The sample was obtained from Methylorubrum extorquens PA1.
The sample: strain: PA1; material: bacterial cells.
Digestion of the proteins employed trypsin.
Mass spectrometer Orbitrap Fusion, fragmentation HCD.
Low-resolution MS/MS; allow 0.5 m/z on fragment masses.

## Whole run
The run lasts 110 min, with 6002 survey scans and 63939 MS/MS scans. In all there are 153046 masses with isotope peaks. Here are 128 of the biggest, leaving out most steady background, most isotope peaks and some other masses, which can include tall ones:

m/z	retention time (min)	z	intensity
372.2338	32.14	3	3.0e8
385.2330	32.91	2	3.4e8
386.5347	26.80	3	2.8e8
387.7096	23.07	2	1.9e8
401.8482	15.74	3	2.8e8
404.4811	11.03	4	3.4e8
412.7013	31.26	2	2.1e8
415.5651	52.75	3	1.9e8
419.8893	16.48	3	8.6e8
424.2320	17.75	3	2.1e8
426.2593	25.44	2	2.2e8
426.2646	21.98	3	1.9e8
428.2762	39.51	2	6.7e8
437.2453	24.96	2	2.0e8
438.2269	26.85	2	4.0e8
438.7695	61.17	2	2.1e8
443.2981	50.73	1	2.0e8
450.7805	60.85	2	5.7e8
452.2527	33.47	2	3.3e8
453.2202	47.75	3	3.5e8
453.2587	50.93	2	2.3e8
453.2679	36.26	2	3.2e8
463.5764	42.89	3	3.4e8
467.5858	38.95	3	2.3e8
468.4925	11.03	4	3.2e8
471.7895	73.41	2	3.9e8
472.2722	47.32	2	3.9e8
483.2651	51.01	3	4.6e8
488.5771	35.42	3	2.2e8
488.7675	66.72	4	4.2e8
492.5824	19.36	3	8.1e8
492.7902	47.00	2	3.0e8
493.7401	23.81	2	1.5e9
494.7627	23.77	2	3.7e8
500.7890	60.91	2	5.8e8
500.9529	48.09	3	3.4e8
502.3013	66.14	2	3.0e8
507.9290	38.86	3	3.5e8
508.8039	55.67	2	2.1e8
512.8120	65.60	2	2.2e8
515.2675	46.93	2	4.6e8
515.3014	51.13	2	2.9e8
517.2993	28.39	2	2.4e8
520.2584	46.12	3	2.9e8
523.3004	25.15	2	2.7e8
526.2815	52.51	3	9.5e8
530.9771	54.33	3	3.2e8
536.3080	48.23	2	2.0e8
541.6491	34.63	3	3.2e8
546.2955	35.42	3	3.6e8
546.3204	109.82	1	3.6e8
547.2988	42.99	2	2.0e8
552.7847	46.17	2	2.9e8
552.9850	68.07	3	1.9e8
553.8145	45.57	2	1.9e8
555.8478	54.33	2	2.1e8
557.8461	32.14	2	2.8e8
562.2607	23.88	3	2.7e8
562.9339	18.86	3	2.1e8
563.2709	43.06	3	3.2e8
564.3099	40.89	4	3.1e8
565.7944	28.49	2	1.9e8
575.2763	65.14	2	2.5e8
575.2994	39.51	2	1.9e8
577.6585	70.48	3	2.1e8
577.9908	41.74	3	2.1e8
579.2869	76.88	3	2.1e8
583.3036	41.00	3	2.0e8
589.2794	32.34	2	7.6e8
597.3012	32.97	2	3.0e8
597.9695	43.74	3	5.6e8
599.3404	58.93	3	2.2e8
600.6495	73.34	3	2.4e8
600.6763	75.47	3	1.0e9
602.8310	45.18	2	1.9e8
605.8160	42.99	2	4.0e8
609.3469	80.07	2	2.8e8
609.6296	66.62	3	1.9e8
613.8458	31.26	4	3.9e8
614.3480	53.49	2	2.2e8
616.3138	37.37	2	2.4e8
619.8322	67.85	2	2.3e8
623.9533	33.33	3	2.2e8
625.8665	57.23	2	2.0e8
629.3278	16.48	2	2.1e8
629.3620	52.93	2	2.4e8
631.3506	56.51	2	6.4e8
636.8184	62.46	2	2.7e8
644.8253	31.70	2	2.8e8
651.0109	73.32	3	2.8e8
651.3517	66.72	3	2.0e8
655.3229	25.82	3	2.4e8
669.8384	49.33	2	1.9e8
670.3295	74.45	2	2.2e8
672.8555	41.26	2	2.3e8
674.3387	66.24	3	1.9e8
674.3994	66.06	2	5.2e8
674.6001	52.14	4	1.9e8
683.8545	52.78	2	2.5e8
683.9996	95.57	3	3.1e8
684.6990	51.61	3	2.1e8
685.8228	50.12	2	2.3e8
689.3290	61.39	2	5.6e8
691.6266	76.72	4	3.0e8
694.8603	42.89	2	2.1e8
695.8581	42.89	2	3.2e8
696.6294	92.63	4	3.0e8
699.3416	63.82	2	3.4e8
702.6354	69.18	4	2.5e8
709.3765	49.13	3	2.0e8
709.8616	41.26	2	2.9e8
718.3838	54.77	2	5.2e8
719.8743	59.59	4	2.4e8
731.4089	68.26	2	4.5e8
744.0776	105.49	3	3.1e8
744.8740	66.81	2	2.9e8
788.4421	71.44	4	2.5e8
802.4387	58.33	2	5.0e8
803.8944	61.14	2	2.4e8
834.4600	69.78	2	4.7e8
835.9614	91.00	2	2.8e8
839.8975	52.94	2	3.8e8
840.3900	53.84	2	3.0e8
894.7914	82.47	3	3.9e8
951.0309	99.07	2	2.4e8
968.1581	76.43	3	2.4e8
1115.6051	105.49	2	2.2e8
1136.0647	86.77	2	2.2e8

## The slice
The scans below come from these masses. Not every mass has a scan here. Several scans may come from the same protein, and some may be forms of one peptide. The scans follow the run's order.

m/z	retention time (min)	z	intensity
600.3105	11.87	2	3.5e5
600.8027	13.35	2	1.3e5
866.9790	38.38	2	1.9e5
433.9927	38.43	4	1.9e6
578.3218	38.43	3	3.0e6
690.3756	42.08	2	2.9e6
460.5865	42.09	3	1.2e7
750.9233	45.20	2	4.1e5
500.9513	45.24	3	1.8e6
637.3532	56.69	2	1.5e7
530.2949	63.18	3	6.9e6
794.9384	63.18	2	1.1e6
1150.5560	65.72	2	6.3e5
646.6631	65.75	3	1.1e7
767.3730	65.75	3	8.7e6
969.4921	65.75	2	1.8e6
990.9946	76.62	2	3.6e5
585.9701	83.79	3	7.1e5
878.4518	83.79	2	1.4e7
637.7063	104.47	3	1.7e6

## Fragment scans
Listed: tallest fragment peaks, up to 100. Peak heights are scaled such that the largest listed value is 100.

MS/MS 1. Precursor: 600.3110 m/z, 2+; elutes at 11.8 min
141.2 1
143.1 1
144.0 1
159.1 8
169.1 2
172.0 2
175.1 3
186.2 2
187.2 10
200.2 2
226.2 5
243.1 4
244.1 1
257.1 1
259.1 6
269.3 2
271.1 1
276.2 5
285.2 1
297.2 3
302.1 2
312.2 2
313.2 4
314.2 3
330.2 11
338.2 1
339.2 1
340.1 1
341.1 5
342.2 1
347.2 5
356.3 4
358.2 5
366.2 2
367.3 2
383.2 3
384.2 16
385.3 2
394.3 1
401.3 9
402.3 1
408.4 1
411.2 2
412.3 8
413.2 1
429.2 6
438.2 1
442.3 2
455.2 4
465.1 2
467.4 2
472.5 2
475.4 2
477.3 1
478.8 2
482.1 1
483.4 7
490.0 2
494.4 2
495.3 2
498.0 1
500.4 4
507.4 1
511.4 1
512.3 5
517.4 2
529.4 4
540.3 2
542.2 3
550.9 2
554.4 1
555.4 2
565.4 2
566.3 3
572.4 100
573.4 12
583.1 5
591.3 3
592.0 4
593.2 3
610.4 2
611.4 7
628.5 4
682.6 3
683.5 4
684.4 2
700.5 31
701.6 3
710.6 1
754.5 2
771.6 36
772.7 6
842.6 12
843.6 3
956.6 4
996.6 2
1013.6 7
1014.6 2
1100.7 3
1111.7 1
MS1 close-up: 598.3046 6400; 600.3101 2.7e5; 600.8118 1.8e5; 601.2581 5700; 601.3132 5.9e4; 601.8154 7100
Likeliest peptide: VSGNAAQPQATR
Confidence: secure, 99%
Protein: Chaperone protein ClpB (clpB, A0A1S1P2S4, Methylorubrum extorquens)
Fragment annotation: 159.1 a(2), 175.1 y(1), 187.2 b(2), 226.2 b(3)-18, 276.2 y(2), 330.2 a(4) or y(3)-17, 341.1 b(4)-17, 347.2 y(3), 358.2 b(4), 401.3 a(5), 412.3 b(5)-17, 413.2 b(5)-17 isotope, 429.2 b(5), 475.4 y(4), 483.4 b(6)-17, 500.4 b(6), 572.4 y(5), 573.4 y(5) isotope, 610.4 b(7)-18, 611.4 b(7)-17, 628.5 b(7), 682.6 y(6)-18, 683.5 y(6)-17, 684.4 y(6)-17 isotope, 700.5 y(6), 701.6 y(6) isotope, 754.5 y(7)-17, 771.6 y(7), 772.7 y(7) isotope, 842.6 y(8), 843.6 y(8) isotope, 956.6 y(9), 1013.6 y(10), 1014.6 y(10) isotope, 1100.7 y(11)

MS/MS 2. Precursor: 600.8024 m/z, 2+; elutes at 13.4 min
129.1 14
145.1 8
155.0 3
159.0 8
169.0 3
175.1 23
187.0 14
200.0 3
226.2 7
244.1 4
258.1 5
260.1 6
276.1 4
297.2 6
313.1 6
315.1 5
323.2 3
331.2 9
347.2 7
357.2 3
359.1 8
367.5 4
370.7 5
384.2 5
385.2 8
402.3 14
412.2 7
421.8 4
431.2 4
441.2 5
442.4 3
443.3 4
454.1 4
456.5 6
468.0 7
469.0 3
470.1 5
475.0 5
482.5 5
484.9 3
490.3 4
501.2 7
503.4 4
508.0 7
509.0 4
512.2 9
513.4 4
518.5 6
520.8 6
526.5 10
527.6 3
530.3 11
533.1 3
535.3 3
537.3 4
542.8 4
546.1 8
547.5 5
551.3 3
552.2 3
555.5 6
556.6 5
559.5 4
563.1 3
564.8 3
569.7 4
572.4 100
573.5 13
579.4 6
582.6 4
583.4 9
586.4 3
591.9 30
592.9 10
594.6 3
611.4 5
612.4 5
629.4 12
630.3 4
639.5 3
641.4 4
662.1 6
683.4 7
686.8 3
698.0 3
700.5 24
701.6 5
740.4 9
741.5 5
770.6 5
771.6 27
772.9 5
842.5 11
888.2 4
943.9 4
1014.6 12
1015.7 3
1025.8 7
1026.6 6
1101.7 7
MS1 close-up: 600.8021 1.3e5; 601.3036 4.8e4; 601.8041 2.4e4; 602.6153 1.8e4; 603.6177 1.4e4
Against scan 1, the neutral mass is about 0.98 Da heavier. Recurring here: that scan's b(2), y(1), y(3), y(5), y(6), y(7) and y(8).
Likeliest peptide: VSGN[Deamidated]AAQPQATR
Confidence: secure, 99%
Protein: Chaperone protein ClpB (clpB, A0A1S1P2S4, Methylorubrum extorquens)
Fragment annotation: 159.0 a(2), 175.1 y(1), 187.0 b(2), 226.2 b(3)-18, 244.1 b(3), 331.2 a(4), 347.2 y(3), 359.1 b(4), 402.3 a(5), 412.2 b(5)-18, 501.2 b(6), 572.4 y(5), 573.5 y(5) isotope, 591.9 p-18^2, 611.4 b(7)-18, 612.4 b(7)-17, 629.4 b(7), 630.3 b(7) isotope, 683.4 y(6)-17, 700.5 y(6), 701.6 y(6) isotope, 771.6 y(7), 842.5 y(8), 1014.6 y(10), 1015.7 y(10) isotope, 1101.7 y(11)

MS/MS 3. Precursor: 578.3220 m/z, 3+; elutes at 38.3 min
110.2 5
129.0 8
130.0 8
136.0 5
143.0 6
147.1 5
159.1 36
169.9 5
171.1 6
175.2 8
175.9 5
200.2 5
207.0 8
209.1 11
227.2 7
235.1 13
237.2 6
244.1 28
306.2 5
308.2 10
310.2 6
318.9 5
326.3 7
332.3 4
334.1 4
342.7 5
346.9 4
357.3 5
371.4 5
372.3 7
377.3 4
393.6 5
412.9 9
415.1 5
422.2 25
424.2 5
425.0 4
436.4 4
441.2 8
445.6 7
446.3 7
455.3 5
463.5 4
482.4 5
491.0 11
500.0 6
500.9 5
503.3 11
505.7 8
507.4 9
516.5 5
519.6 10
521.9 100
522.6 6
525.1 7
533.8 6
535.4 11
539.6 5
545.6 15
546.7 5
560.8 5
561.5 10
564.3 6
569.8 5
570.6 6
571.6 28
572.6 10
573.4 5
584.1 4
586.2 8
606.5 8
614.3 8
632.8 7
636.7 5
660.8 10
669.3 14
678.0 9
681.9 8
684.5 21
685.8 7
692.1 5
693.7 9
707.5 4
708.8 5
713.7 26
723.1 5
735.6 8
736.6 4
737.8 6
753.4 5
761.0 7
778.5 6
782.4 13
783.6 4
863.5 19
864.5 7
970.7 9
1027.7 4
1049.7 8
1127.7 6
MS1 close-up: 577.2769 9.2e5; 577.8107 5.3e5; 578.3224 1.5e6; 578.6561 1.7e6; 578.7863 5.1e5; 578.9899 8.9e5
Likeliest peptide: VAHAQVEQWLAKQPK
Confidence: secure, 99%
Protein: Chaperone protein ClpB (clpB, A0A1S1P2S4, Methylorubrum extorquens)
Fragment annotation: 110.2 immonium H, 147.1 y(1), 159.1 immonium W, 171.1 b(2), 244.1 y(2), 308.2 b(3), 372.3 y(3), 500.0 y(8)^2, 507.4 b(5), 521.9 y(13)^3, 545.6 y(14)^3, 571.6 y(5), 606.5 b(6), 678.0 y(11)^2, 684.5 y(6), 713.7 y(12)^2, 735.6 b(7), 736.6 b(7) isotope, 782.4 y(13)^2, 863.5 b(8), 864.5 b(8) isotope, 1049.7 b(9), 1127.7 y(9)

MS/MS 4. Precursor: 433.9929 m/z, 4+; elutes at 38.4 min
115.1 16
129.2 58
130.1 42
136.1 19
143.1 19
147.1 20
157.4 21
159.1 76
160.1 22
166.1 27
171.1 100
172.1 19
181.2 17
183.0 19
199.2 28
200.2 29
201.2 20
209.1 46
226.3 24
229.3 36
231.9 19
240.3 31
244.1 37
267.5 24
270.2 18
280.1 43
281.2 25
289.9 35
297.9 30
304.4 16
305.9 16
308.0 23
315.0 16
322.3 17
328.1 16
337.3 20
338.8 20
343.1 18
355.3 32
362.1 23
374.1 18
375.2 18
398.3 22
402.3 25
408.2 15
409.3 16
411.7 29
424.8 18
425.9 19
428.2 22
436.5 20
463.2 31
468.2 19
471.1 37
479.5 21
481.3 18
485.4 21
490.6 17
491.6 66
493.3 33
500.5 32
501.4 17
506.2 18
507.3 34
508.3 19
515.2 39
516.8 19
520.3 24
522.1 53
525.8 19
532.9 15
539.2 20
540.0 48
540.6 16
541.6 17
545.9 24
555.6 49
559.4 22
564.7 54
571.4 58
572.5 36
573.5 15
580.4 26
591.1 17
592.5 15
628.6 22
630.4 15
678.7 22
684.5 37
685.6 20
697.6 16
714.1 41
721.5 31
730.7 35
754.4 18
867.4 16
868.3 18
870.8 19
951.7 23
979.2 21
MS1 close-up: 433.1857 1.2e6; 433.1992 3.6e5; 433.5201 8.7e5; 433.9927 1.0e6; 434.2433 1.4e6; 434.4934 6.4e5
Same neutral mass as scan 3, in a different charge state and at about the same time. Shared peaks include that scan's b(2), b(3), b(5), y(1), y(2), y(5) and y(6).
Likeliest peptide: VAHAQVEQWLAKQPK
Confidence: secure, 99%
Protein: Chaperone protein ClpB (clpB, A0A1S1P2S4, Methylorubrum extorquens)
Fragment annotation: 129.2 y(1)-18, 143.1 a(2), 147.1 y(1), 159.1 immonium W, 171.1 b(2), 244.1 y(2), 280.1 a(3), 308.0 b(3), 500.5 y(4), 507.3 b(5), 564.7 y(9)^2, 571.4 y(5), 684.5 y(6), 685.6 y(6) isotope

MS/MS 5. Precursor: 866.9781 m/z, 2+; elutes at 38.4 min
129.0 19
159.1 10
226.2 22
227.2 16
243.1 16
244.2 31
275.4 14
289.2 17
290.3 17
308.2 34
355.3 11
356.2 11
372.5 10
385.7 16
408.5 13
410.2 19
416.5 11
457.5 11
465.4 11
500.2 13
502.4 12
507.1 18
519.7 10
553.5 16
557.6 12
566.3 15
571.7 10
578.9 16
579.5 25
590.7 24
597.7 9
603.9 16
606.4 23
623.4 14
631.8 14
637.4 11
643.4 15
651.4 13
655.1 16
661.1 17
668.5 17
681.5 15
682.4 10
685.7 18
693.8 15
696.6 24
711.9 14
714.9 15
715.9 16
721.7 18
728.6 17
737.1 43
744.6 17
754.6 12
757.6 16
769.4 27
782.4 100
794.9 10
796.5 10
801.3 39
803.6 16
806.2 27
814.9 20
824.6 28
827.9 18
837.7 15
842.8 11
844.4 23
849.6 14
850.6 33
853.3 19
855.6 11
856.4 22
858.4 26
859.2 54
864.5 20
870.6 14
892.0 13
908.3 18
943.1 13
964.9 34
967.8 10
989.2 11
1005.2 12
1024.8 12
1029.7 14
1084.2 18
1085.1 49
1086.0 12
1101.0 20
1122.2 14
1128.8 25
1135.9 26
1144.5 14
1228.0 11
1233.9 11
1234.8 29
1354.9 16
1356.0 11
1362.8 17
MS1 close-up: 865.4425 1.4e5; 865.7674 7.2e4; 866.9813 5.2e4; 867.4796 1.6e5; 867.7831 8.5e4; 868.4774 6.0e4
The same neutral mass as scan 3, in a different charge state and at about the same time. The peaks in common include that scan's b(3), b(6), y(2) and y(13)^2.
Likeliest peptide: VAHAQVEQWLAKQPK
Confidence: secure, 99%
Protein: Chaperone protein ClpB (clpB, A0A1S1P2S4, Methylorubrum extorquens)
Fragment annotation: 159.1 immonium W, 226.2 y(2)-18, 244.2 y(2), 290.3 b(3)-18, 308.2 b(3), 355.3 y(3)-17, 553.5 y(5)-18, 606.4 b(6), 782.4 y(13)^2, 870.6 y(7), 1144.5 b(10)-18, 1354.9 y(11), 1356.0 y(11) isotope

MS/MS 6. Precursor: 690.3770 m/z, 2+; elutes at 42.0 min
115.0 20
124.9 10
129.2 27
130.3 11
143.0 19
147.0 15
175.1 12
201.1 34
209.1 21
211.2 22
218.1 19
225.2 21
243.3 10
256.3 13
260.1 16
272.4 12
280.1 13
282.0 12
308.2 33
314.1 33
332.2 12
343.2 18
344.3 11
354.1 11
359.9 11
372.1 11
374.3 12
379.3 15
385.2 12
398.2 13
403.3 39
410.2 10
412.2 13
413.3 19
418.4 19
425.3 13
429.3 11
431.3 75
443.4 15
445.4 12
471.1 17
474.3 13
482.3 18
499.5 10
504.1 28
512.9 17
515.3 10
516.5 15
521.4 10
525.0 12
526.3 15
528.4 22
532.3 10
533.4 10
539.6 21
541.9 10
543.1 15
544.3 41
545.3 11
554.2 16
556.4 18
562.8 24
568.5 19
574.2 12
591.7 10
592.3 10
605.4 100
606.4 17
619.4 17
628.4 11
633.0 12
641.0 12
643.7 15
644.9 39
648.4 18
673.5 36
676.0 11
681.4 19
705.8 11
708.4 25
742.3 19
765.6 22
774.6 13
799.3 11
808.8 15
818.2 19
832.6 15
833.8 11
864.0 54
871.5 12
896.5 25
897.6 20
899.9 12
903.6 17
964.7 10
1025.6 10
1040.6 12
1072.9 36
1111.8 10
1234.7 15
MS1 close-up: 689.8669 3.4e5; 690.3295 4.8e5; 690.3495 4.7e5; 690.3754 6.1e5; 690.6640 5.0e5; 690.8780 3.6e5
Compared with scan 4, this peptide measures about 353.20 Da lighter. Recurring here: that scan's b(3) and y(1). Moved by the same mass: that scan's y(5) to 218.1 (y(2) here).
Likeliest peptide: VAHAQVEQWLAK
Confidence: secure, 99%
Protein: Chaperone protein ClpB (clpB, A0A1S1P2S4, Methylorubrum extorquens)
Fragment annotation: 129.2 y(1)-18, 143.0 a(2), 147.0 y(1), 218.1 y(2), 280.1 a(3), 308.2 b(3), 379.3 b(4), 605.4 y(10)^2, 628.4 y(5)-17, 641.0 y(11)^2, 681.4 p-18^2, 774.6 y(6), 1072.9 y(9)

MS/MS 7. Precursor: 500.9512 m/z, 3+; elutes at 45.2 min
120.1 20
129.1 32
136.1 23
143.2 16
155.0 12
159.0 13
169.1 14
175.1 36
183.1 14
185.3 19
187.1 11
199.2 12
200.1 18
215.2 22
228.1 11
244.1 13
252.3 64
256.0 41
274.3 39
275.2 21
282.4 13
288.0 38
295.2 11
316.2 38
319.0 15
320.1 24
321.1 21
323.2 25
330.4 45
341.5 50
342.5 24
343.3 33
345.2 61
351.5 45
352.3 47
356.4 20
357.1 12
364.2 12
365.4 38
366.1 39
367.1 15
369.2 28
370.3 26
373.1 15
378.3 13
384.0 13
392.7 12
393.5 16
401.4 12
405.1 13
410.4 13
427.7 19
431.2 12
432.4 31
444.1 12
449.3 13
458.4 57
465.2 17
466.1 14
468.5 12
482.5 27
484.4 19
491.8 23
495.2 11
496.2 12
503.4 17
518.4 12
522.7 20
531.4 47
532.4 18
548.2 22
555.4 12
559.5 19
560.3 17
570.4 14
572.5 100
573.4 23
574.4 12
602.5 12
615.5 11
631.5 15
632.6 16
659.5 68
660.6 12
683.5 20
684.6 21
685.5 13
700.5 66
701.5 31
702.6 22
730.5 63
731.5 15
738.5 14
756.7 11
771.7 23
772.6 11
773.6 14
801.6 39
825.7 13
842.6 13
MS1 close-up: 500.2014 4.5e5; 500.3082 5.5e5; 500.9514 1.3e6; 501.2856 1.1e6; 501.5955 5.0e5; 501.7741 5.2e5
Likeliest peptide: ARGFVQAAQNLAVR
Confidence: secure, 99%
Protein: Chaperone protein ClpB (clpB, A0A1S1P2S4, Methylorubrum extorquens)
Fragment annotation: 120.1 immonium F, 143.2 b(3)^2, 175.1 y(1), 274.3 y(2), 330.4 b(6)^2, 345.2 y(3), 366.1 b(7)^2, 401.4 b(8)^2, 432.4 b(4), 458.4 y(4), 531.4 b(5), 532.4 b(5) isotope, 555.4 y(5)-17, 572.5 y(5), 573.4 y(5) isotope, 659.5 b(6), 660.6 b(6) isotope, 683.5 y(6)-17, 700.5 y(6), 701.5 y(6) isotope, 730.5 b(7), 731.5 b(7) isotope, 801.6 b(8), 842.6 y(8)

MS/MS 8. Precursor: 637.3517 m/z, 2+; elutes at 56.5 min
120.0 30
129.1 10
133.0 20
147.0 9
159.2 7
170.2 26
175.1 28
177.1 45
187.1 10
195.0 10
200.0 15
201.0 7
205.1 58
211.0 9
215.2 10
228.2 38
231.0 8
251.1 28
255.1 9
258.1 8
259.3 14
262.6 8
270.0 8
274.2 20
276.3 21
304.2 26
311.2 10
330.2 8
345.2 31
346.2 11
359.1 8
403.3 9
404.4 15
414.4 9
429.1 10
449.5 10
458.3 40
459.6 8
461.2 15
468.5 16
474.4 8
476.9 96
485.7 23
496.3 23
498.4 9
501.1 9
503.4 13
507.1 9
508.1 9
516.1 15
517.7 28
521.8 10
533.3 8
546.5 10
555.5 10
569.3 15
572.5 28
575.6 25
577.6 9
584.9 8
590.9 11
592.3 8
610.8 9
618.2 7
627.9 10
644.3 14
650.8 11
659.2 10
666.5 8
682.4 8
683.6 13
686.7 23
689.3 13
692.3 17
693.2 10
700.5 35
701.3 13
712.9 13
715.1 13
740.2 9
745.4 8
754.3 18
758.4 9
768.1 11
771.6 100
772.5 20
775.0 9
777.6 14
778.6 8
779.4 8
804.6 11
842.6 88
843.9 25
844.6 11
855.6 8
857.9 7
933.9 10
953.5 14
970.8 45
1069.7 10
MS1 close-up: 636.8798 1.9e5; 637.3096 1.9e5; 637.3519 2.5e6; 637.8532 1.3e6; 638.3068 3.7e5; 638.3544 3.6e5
Against scan 7, this peptide measures about 227.14 Da lighter. The peaks in common include scan 7's y(1), y(2), y(3), y(4), y(5), y(6) and y(8). Moved by the same mass: scan 7's b(4) to 205.1 (b(2) here), b(5) to 304.2 (b(3) here), b(7) to 503.4 (b(5) here).
Likeliest peptide: GFVQAAQNLAVR
Confidence: secure, 99%
Protein: Chaperone protein ClpB (clpB, A0A1S1P2S4, Methylorubrum extorquens)
Fragment annotation: 120.0 immonium F, 175.1 y(1), 177.1 a(2), 187.1 b(2)-18, 205.1 b(2), 274.2 y(2), 276.3 a(3), 304.2 b(3), 345.2 y(3), 404.4 a(4), 414.4 b(4)-18, 458.3 y(4), 503.4 b(5), 572.5 y(5), 682.4 y(6)-18, 700.5 y(6), 771.6 y(7), 772.5 y(7) isotope, 842.6 y(8), 970.8 y(9), 1069.7 y(10)

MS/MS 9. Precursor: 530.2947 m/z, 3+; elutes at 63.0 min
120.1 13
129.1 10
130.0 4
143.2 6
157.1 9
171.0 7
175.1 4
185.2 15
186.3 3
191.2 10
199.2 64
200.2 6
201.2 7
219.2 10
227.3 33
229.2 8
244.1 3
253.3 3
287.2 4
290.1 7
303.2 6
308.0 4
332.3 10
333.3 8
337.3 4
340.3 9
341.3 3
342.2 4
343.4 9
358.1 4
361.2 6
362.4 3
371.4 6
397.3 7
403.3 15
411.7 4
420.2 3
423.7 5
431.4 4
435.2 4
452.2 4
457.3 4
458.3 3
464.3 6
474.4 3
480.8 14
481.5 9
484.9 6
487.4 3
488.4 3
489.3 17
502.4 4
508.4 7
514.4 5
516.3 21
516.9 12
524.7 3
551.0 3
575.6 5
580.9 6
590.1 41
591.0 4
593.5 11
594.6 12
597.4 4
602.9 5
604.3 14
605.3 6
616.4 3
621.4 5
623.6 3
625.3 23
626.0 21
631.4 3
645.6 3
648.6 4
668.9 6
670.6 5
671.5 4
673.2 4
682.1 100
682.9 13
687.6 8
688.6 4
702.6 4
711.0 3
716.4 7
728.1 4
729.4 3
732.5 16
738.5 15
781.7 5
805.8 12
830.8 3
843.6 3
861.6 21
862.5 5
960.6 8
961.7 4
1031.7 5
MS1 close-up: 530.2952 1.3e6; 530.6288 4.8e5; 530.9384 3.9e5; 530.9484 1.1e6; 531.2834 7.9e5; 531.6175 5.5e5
Likeliest peptide: LLLAFAVEKDGEAGR
Confidence: secure, 99%
Protein: Chaperone protein ClpB (clpB, A0A1S1P2S4, Methylorubrum extorquens)
Fragment annotation: 120.1 immonium F, 175.1 y(1), 199.2 a(2), 227.3 b(2), 303.2 y(3), 340.3 b(3), 480.8 y(9)^2, 489.3 y(5), 516.3 y(10)^2, 590.1 y(11)^2, 604.3 y(6), 605.3 y(6) isotope, 625.3 y(12)^2, 682.1 y(13)^2, 732.5 y(7), 738.5 y(14)^2, 861.6 y(8), 862.5 y(8) isotope, 960.6 y(9), 961.7 y(9) isotope, 1031.7 y(10)

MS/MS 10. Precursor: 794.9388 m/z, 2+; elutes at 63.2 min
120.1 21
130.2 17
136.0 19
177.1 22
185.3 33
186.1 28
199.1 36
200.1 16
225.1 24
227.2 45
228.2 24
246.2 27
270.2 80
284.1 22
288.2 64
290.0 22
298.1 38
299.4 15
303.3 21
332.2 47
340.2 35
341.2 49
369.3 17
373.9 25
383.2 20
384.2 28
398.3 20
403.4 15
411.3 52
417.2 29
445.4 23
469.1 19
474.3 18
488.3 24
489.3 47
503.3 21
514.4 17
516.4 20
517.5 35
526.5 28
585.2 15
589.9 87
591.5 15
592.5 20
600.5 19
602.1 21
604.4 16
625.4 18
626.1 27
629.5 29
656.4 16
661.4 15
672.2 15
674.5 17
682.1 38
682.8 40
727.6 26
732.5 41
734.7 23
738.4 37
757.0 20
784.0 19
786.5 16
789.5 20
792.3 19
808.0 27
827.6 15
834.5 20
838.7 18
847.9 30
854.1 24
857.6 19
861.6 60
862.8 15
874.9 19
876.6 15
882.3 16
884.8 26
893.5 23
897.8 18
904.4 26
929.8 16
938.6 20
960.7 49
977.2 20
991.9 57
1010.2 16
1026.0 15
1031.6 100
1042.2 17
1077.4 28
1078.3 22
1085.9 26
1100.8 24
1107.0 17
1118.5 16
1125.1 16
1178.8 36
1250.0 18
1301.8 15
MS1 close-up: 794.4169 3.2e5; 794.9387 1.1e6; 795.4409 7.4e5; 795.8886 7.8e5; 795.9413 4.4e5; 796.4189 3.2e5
The same neutral mass as scan 9, at another charge and at about the same time. Recurring here: that scan's y(8), y(9), y(10), y(10)^2, y(11)^2, y(12)^2, y(13)^2 and y(14)^2.
Likeliest peptide: LLLAFAVEKDGEAGR
Confidence: secure, 99%
Protein: Chaperone protein ClpB (clpB, A0A1S1P2S4, Methylorubrum extorquens)
Fragment annotation: 120.1 immonium F, 199.1 a(2), 227.2 b(2), 303.3 y(3), 340.2 b(3), 411.3 b(4), 489.3 y(5), 516.4 y(10)^2, 589.9 y(11)^2, 604.4 y(6), 625.4 y(12)^2, 629.5 b(6), 682.1 y(13)^2, 732.5 y(7), 738.4 y(14)^2, 857.6 b(8), 861.6 y(8), 862.8 y(8) isotope, 960.7 y(9), 1031.6 y(10), 1100.8 b(10), 1178.8 y(11)

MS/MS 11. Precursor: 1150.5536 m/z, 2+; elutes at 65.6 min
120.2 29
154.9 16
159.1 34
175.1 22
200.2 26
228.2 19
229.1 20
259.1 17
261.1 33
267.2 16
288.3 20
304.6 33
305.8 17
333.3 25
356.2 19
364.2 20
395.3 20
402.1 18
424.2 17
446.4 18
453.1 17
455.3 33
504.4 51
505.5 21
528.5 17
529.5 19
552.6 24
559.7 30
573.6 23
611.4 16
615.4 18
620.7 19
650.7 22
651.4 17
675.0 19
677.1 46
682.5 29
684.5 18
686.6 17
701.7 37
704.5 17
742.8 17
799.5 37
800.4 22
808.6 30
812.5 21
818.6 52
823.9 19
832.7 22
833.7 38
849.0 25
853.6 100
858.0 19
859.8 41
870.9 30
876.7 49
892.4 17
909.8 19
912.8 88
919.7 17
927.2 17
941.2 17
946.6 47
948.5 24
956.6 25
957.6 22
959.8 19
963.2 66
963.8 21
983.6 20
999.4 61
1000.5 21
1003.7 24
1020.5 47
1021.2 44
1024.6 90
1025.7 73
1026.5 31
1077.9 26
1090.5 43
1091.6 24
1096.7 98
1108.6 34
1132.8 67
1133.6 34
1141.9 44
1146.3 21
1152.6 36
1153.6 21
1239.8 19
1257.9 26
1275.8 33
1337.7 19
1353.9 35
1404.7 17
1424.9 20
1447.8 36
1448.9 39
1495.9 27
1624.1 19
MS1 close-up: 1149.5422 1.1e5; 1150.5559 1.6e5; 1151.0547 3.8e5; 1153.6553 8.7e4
Likeliest peptide: LFDTAEQAAEKAGDSYVTVER
Confidence: secure, 99%
Protein: Chaperone protein ClpB (clpB, A0A1S1P2S4, Methylorubrum extorquens)
Fragment annotation: 120.2 immonium F, 504.4 y(4), 505.5 y(4) isotope, 812.5 y(15)^2, 853.6 y(7), 912.8 y(17)^2, 919.7 a(9), 963.2 y(18)^2, 999.4 b(19)^2, 1020.5 y(19)^2, 1025.7 y(9), 1096.7 y(10), 1141.9 p-18^2, 1275.8 b(12), 1353.9 y(12), 1424.9 y(13), 1447.8 b(14), 1448.9 b(14) isotope, 1495.9 y(14), 1624.1 y(15)

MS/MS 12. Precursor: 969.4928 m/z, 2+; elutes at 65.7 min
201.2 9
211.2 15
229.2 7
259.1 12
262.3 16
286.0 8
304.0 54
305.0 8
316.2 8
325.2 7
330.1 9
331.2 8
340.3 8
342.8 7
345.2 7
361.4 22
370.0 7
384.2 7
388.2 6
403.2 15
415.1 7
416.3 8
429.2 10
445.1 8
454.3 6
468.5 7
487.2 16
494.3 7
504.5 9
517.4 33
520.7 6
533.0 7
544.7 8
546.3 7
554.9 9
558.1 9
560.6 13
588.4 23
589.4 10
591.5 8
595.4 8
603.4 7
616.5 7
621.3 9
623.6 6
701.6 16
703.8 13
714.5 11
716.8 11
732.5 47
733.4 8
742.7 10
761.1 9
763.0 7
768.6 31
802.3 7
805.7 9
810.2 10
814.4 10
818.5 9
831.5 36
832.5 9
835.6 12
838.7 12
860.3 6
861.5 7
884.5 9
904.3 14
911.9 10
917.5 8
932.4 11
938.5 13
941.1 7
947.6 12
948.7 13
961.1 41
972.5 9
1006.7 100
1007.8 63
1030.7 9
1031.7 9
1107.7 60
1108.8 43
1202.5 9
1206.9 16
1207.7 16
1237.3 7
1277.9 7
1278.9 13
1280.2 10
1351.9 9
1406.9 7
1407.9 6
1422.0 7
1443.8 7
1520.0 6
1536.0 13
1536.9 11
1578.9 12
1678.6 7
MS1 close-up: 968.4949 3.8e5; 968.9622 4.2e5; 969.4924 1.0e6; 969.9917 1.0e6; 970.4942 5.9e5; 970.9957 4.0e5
Likeliest peptide: DGMVEEAVTPAHIAGVVSR
Confidence: secure, 99%
Protein: a variant or close relative of Chaperone protein ClpB (clpB, A0A1S1P2S4, Methylorubrum extorquens)
Fragment annotation: 262.3 y(2), 304.0 b(3), 361.4 y(3), 403.2 b(4), 517.4 y(5), 588.4 y(6), 589.4 y(6) isotope, 701.6 y(7), 714.5 b(7)-18, 732.5 b(7), 733.4 b(7) isotope, 768.6 y(15)^2, 831.5 b(8), 832.5 b(8) isotope, 838.7 y(8), 932.4 b(9), 1006.7 y(10), 1007.8 y(10) isotope, 1107.7 y(11), 1108.8 y(11) isotope, 1206.9 y(12), 1277.9 y(13), 1406.9 y(14), 1407.9 y(14) isotope, 1422.0 b(14), 1536.0 y(15), 1536.9 y(15) isotope

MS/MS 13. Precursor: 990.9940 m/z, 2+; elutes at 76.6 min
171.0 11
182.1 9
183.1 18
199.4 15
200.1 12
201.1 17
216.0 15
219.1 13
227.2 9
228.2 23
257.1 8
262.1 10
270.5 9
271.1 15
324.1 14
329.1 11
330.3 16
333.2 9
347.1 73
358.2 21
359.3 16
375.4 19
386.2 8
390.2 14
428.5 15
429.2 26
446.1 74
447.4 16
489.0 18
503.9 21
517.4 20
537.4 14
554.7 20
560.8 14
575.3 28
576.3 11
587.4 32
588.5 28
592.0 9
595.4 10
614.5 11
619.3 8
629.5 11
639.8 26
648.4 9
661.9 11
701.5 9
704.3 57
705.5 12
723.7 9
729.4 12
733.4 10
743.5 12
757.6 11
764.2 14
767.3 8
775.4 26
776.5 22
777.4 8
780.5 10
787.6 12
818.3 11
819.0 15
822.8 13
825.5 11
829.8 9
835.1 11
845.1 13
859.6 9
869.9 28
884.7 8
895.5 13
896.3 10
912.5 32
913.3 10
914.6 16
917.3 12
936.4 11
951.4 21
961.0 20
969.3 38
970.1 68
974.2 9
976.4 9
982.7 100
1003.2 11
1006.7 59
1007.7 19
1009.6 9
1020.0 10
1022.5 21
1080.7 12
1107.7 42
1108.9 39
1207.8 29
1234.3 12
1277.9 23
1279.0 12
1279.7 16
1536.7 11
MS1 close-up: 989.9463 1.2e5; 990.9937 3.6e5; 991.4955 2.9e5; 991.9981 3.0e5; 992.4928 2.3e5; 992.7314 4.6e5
Against scan 12, the neutral mass is about 43.00 Da heavier. Shared peaks include scan 12's y(2), y(5), y(7), y(10), y(11) and y(13). Shifted by that mass: that scan's b(3) to 347.1, b(4) to 446.1, b(7) to 775.4.
Likeliest peptide: [Carbamyl]-DGMVEEAVTPAHIAGVVSR
Confidence: probable, 90%
Protein: a variant or close relative of Chaperone protein ClpB (clpB, A0A1S1P2S4, Methylorubrum extorquens)
Fragment annotation: 216.0 b(2), 262.1 y(2), 329.1 b(3)-18, 347.1 b(3), 446.1 b(4), 503.9 y(10)^2, 517.4 y(5), 575.3 b(5), 576.3 b(5) isotope, 701.5 y(7), 704.3 b(6), 775.4 b(7), 818.3 y(16)^2, 912.5 y(18)^2, 1006.7 y(10), 1007.7 y(10) isotope, 1107.7 y(11), 1277.9 y(13), 1279.0 y(13) isotope

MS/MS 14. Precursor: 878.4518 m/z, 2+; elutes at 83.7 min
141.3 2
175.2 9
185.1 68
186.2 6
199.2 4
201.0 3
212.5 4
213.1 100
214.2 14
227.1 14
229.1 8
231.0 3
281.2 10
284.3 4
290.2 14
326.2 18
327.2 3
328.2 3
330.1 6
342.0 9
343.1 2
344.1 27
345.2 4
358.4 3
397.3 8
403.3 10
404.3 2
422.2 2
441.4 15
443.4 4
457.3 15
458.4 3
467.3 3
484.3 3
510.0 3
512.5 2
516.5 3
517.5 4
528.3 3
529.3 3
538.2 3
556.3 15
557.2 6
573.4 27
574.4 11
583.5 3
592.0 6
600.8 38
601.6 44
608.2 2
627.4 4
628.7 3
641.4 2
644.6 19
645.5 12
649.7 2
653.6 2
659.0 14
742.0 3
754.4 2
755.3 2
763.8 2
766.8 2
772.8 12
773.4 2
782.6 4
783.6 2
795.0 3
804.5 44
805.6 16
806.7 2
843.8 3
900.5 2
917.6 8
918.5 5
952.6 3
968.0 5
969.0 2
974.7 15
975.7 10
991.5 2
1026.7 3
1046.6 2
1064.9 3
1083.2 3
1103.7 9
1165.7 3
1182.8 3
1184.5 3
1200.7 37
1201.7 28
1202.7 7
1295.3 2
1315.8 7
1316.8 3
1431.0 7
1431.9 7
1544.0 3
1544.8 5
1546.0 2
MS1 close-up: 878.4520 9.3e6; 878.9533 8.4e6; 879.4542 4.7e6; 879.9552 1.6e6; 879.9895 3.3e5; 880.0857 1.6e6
Likeliest peptide: VLLDDPEGLC[Carbamidomethyl]AGLIDR
Confidence: secure, 99%
Protein: Chaperone protein ClpB (clpB, A0A1S1P2S4, Methylorubrum extorquens)
Fragment annotation: 175.2 y(1), 185.1 a(2), 213.1 b(2), 290.2 y(2), 326.2 b(3), 403.3 y(3), 404.3 y(3) isotope, 441.4 b(4), 516.5 y(4), 556.3 b(5), 557.2 b(5) isotope, 573.4 y(5), 574.4 y(5) isotope, 600.8 y(11)^2, 627.4 y(6)-17, 644.6 y(6), 754.4 a(7), 772.8 y(14)^2, 782.6 b(7), 783.6 b(7) isotope, 804.5 y(7), 805.6 y(7) isotope, 900.5 y(8)-17, 917.6 y(8), 918.5 y(8) isotope, 952.6 b(9), 974.7 y(9), 975.7 y(9) isotope, 1103.7 y(10), 1165.7 b(11)-18, 1200.7 y(11), 1201.7 y(11) isotope, 1315.8 y(12), 1316.8 y(12) isotope

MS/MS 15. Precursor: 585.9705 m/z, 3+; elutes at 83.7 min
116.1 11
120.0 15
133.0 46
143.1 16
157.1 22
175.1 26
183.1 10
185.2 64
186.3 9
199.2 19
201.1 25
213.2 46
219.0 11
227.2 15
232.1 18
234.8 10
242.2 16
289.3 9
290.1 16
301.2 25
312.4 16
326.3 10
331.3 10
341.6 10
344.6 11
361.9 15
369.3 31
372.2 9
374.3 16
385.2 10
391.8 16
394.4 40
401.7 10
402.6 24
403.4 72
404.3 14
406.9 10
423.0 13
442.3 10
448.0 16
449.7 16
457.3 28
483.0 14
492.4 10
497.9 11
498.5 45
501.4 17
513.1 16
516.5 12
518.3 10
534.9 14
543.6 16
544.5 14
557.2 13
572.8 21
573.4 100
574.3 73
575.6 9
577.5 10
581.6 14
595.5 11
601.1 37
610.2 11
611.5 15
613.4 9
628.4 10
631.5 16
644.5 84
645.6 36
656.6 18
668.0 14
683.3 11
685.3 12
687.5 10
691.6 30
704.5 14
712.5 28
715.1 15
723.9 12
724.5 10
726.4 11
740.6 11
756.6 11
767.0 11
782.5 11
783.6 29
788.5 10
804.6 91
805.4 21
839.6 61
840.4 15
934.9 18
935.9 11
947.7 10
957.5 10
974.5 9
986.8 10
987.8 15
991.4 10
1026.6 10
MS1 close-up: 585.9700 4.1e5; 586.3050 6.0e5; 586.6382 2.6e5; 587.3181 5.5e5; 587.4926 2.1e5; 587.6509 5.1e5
Same neutral mass as scan 14, at another charge and at about the same time. Shared peaks include scan 14's b(7), y(3), y(4), y(5), y(6), y(7), y(9) and y(11)^2.
Likeliest peptide: VLLDDPEGLC[Carbamidomethyl]AGLIDR
Confidence: secure, 99%
Protein: Chaperone protein ClpB (clpB, A0A1S1P2S4, Methylorubrum extorquens)
Fragment annotation: 185.2 a(2), 213.2 b(2), 326.3 b(3), 403.4 y(3), 404.3 y(3) isotope, 516.5 y(4), 573.4 y(5), 601.1 y(11)^2, 644.5 y(6), 645.6 y(6) isotope, 782.5 b(7), 804.6 y(7), 805.4 y(7) isotope, 839.6 b(8), 840.4 b(8) isotope, 974.5 y(9)

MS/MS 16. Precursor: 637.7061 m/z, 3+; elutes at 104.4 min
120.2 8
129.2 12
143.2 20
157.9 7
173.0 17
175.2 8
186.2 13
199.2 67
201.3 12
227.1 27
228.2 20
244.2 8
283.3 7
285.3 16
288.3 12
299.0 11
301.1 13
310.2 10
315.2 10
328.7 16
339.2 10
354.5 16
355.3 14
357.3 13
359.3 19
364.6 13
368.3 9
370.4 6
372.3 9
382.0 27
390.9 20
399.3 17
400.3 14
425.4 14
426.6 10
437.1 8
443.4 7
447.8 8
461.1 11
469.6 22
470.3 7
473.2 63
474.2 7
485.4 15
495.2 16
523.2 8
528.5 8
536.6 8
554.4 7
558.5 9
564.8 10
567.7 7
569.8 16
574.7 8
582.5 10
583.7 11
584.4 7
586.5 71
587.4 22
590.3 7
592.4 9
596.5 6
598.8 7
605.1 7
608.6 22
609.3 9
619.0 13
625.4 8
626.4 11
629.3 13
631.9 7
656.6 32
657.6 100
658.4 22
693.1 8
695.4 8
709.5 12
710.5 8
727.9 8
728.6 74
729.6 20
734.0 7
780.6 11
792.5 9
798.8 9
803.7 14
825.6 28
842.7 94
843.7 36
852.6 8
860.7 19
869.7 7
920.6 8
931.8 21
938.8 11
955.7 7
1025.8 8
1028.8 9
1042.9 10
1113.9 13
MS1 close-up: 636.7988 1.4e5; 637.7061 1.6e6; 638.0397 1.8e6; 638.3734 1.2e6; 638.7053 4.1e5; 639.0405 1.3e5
Likeliest peptide: ILTAAGVTAASLNAAINALR
Confidence: secure, 99%
Protein: Chaperone protein ClpB (clpB, A0A1S1P2S4, Methylorubrum extorquens)
Fragment annotation: 175.2 y(1), 199.2 a(2), 227.1 b(2), 288.3 y(2), 359.3 y(3), 399.3 b(4), 473.2 y(4), 474.2 y(4) isotope, 586.5 y(5), 587.4 y(5) isotope, 592.4 b(13)^2, 626.4 b(7), 631.9 p-18^3, 657.6 y(6), 658.4 y(6) isotope, 693.1 y(14)^2, 709.5 b(8)-18, 728.6 y(7), 729.6 y(7) isotope, 780.6 b(9)-18, 792.5 y(17)^2, 798.8 b(9), 842.7 y(8), 843.7 y(8) isotope, 869.7 b(10), 955.7 y(9), 1113.9 y(11)

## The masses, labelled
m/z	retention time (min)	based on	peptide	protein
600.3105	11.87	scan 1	VSGNAAQPQATR	clpB
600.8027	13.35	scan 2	VSGN[Deamidated]AAQPQATR	clpB
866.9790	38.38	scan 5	VAHAQVEQWLAKQPK	clpB
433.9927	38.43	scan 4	VAHAQVEQWLAKQPK	clpB
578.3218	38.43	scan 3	VAHAQVEQWLAKQPK	clpB
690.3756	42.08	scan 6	VAHAQVEQWLAK	clpB
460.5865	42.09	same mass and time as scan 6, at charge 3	VAHAQVEQWLAK	clpB
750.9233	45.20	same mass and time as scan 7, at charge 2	ARGFVQAAQNLAVR	clpB
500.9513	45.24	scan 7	ARGFVQAAQNLAVR	clpB
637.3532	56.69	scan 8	GFVQAAQNLAVR	clpB
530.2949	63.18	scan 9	LLLAFAVEKDGEAGR	clpB
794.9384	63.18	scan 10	LLLAFAVEKDGEAGR	clpB
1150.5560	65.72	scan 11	LFDTAEQAAEKAGDSYVTVER	clpB
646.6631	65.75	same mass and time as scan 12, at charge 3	DGMVEEAVTPAHIAGVVSR	a variant or close relative of clpB
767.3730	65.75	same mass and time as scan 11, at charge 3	LFDTAEQAAEKAGDSYVTVER	clpB
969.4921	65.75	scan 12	DGMVEEAVTPAHIAGVVSR	a variant or close relative of clpB
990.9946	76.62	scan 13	[Carbamyl]-DGMVEEAVTPAHIAGVVSR	a variant or close relative of clpB
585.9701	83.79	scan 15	VLLDDPEGLC[Carbamidomethyl]AGLIDR	clpB
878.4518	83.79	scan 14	VLLDDPEGLC[Carbamidomethyl]AGLIDR	clpB
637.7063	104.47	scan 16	ILTAAGVTAASLNAAINALR	clpB

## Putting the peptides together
- Scans 1, 2, 3, 4, 5, 6, 7, 8, 9, 10, 11, 12, 13, 14, 15 and 16: 10 peptides of Chaperone protein ClpB (clpB, A0A1S1P2S4, Methylorubrum extorquens) or of its close relatives.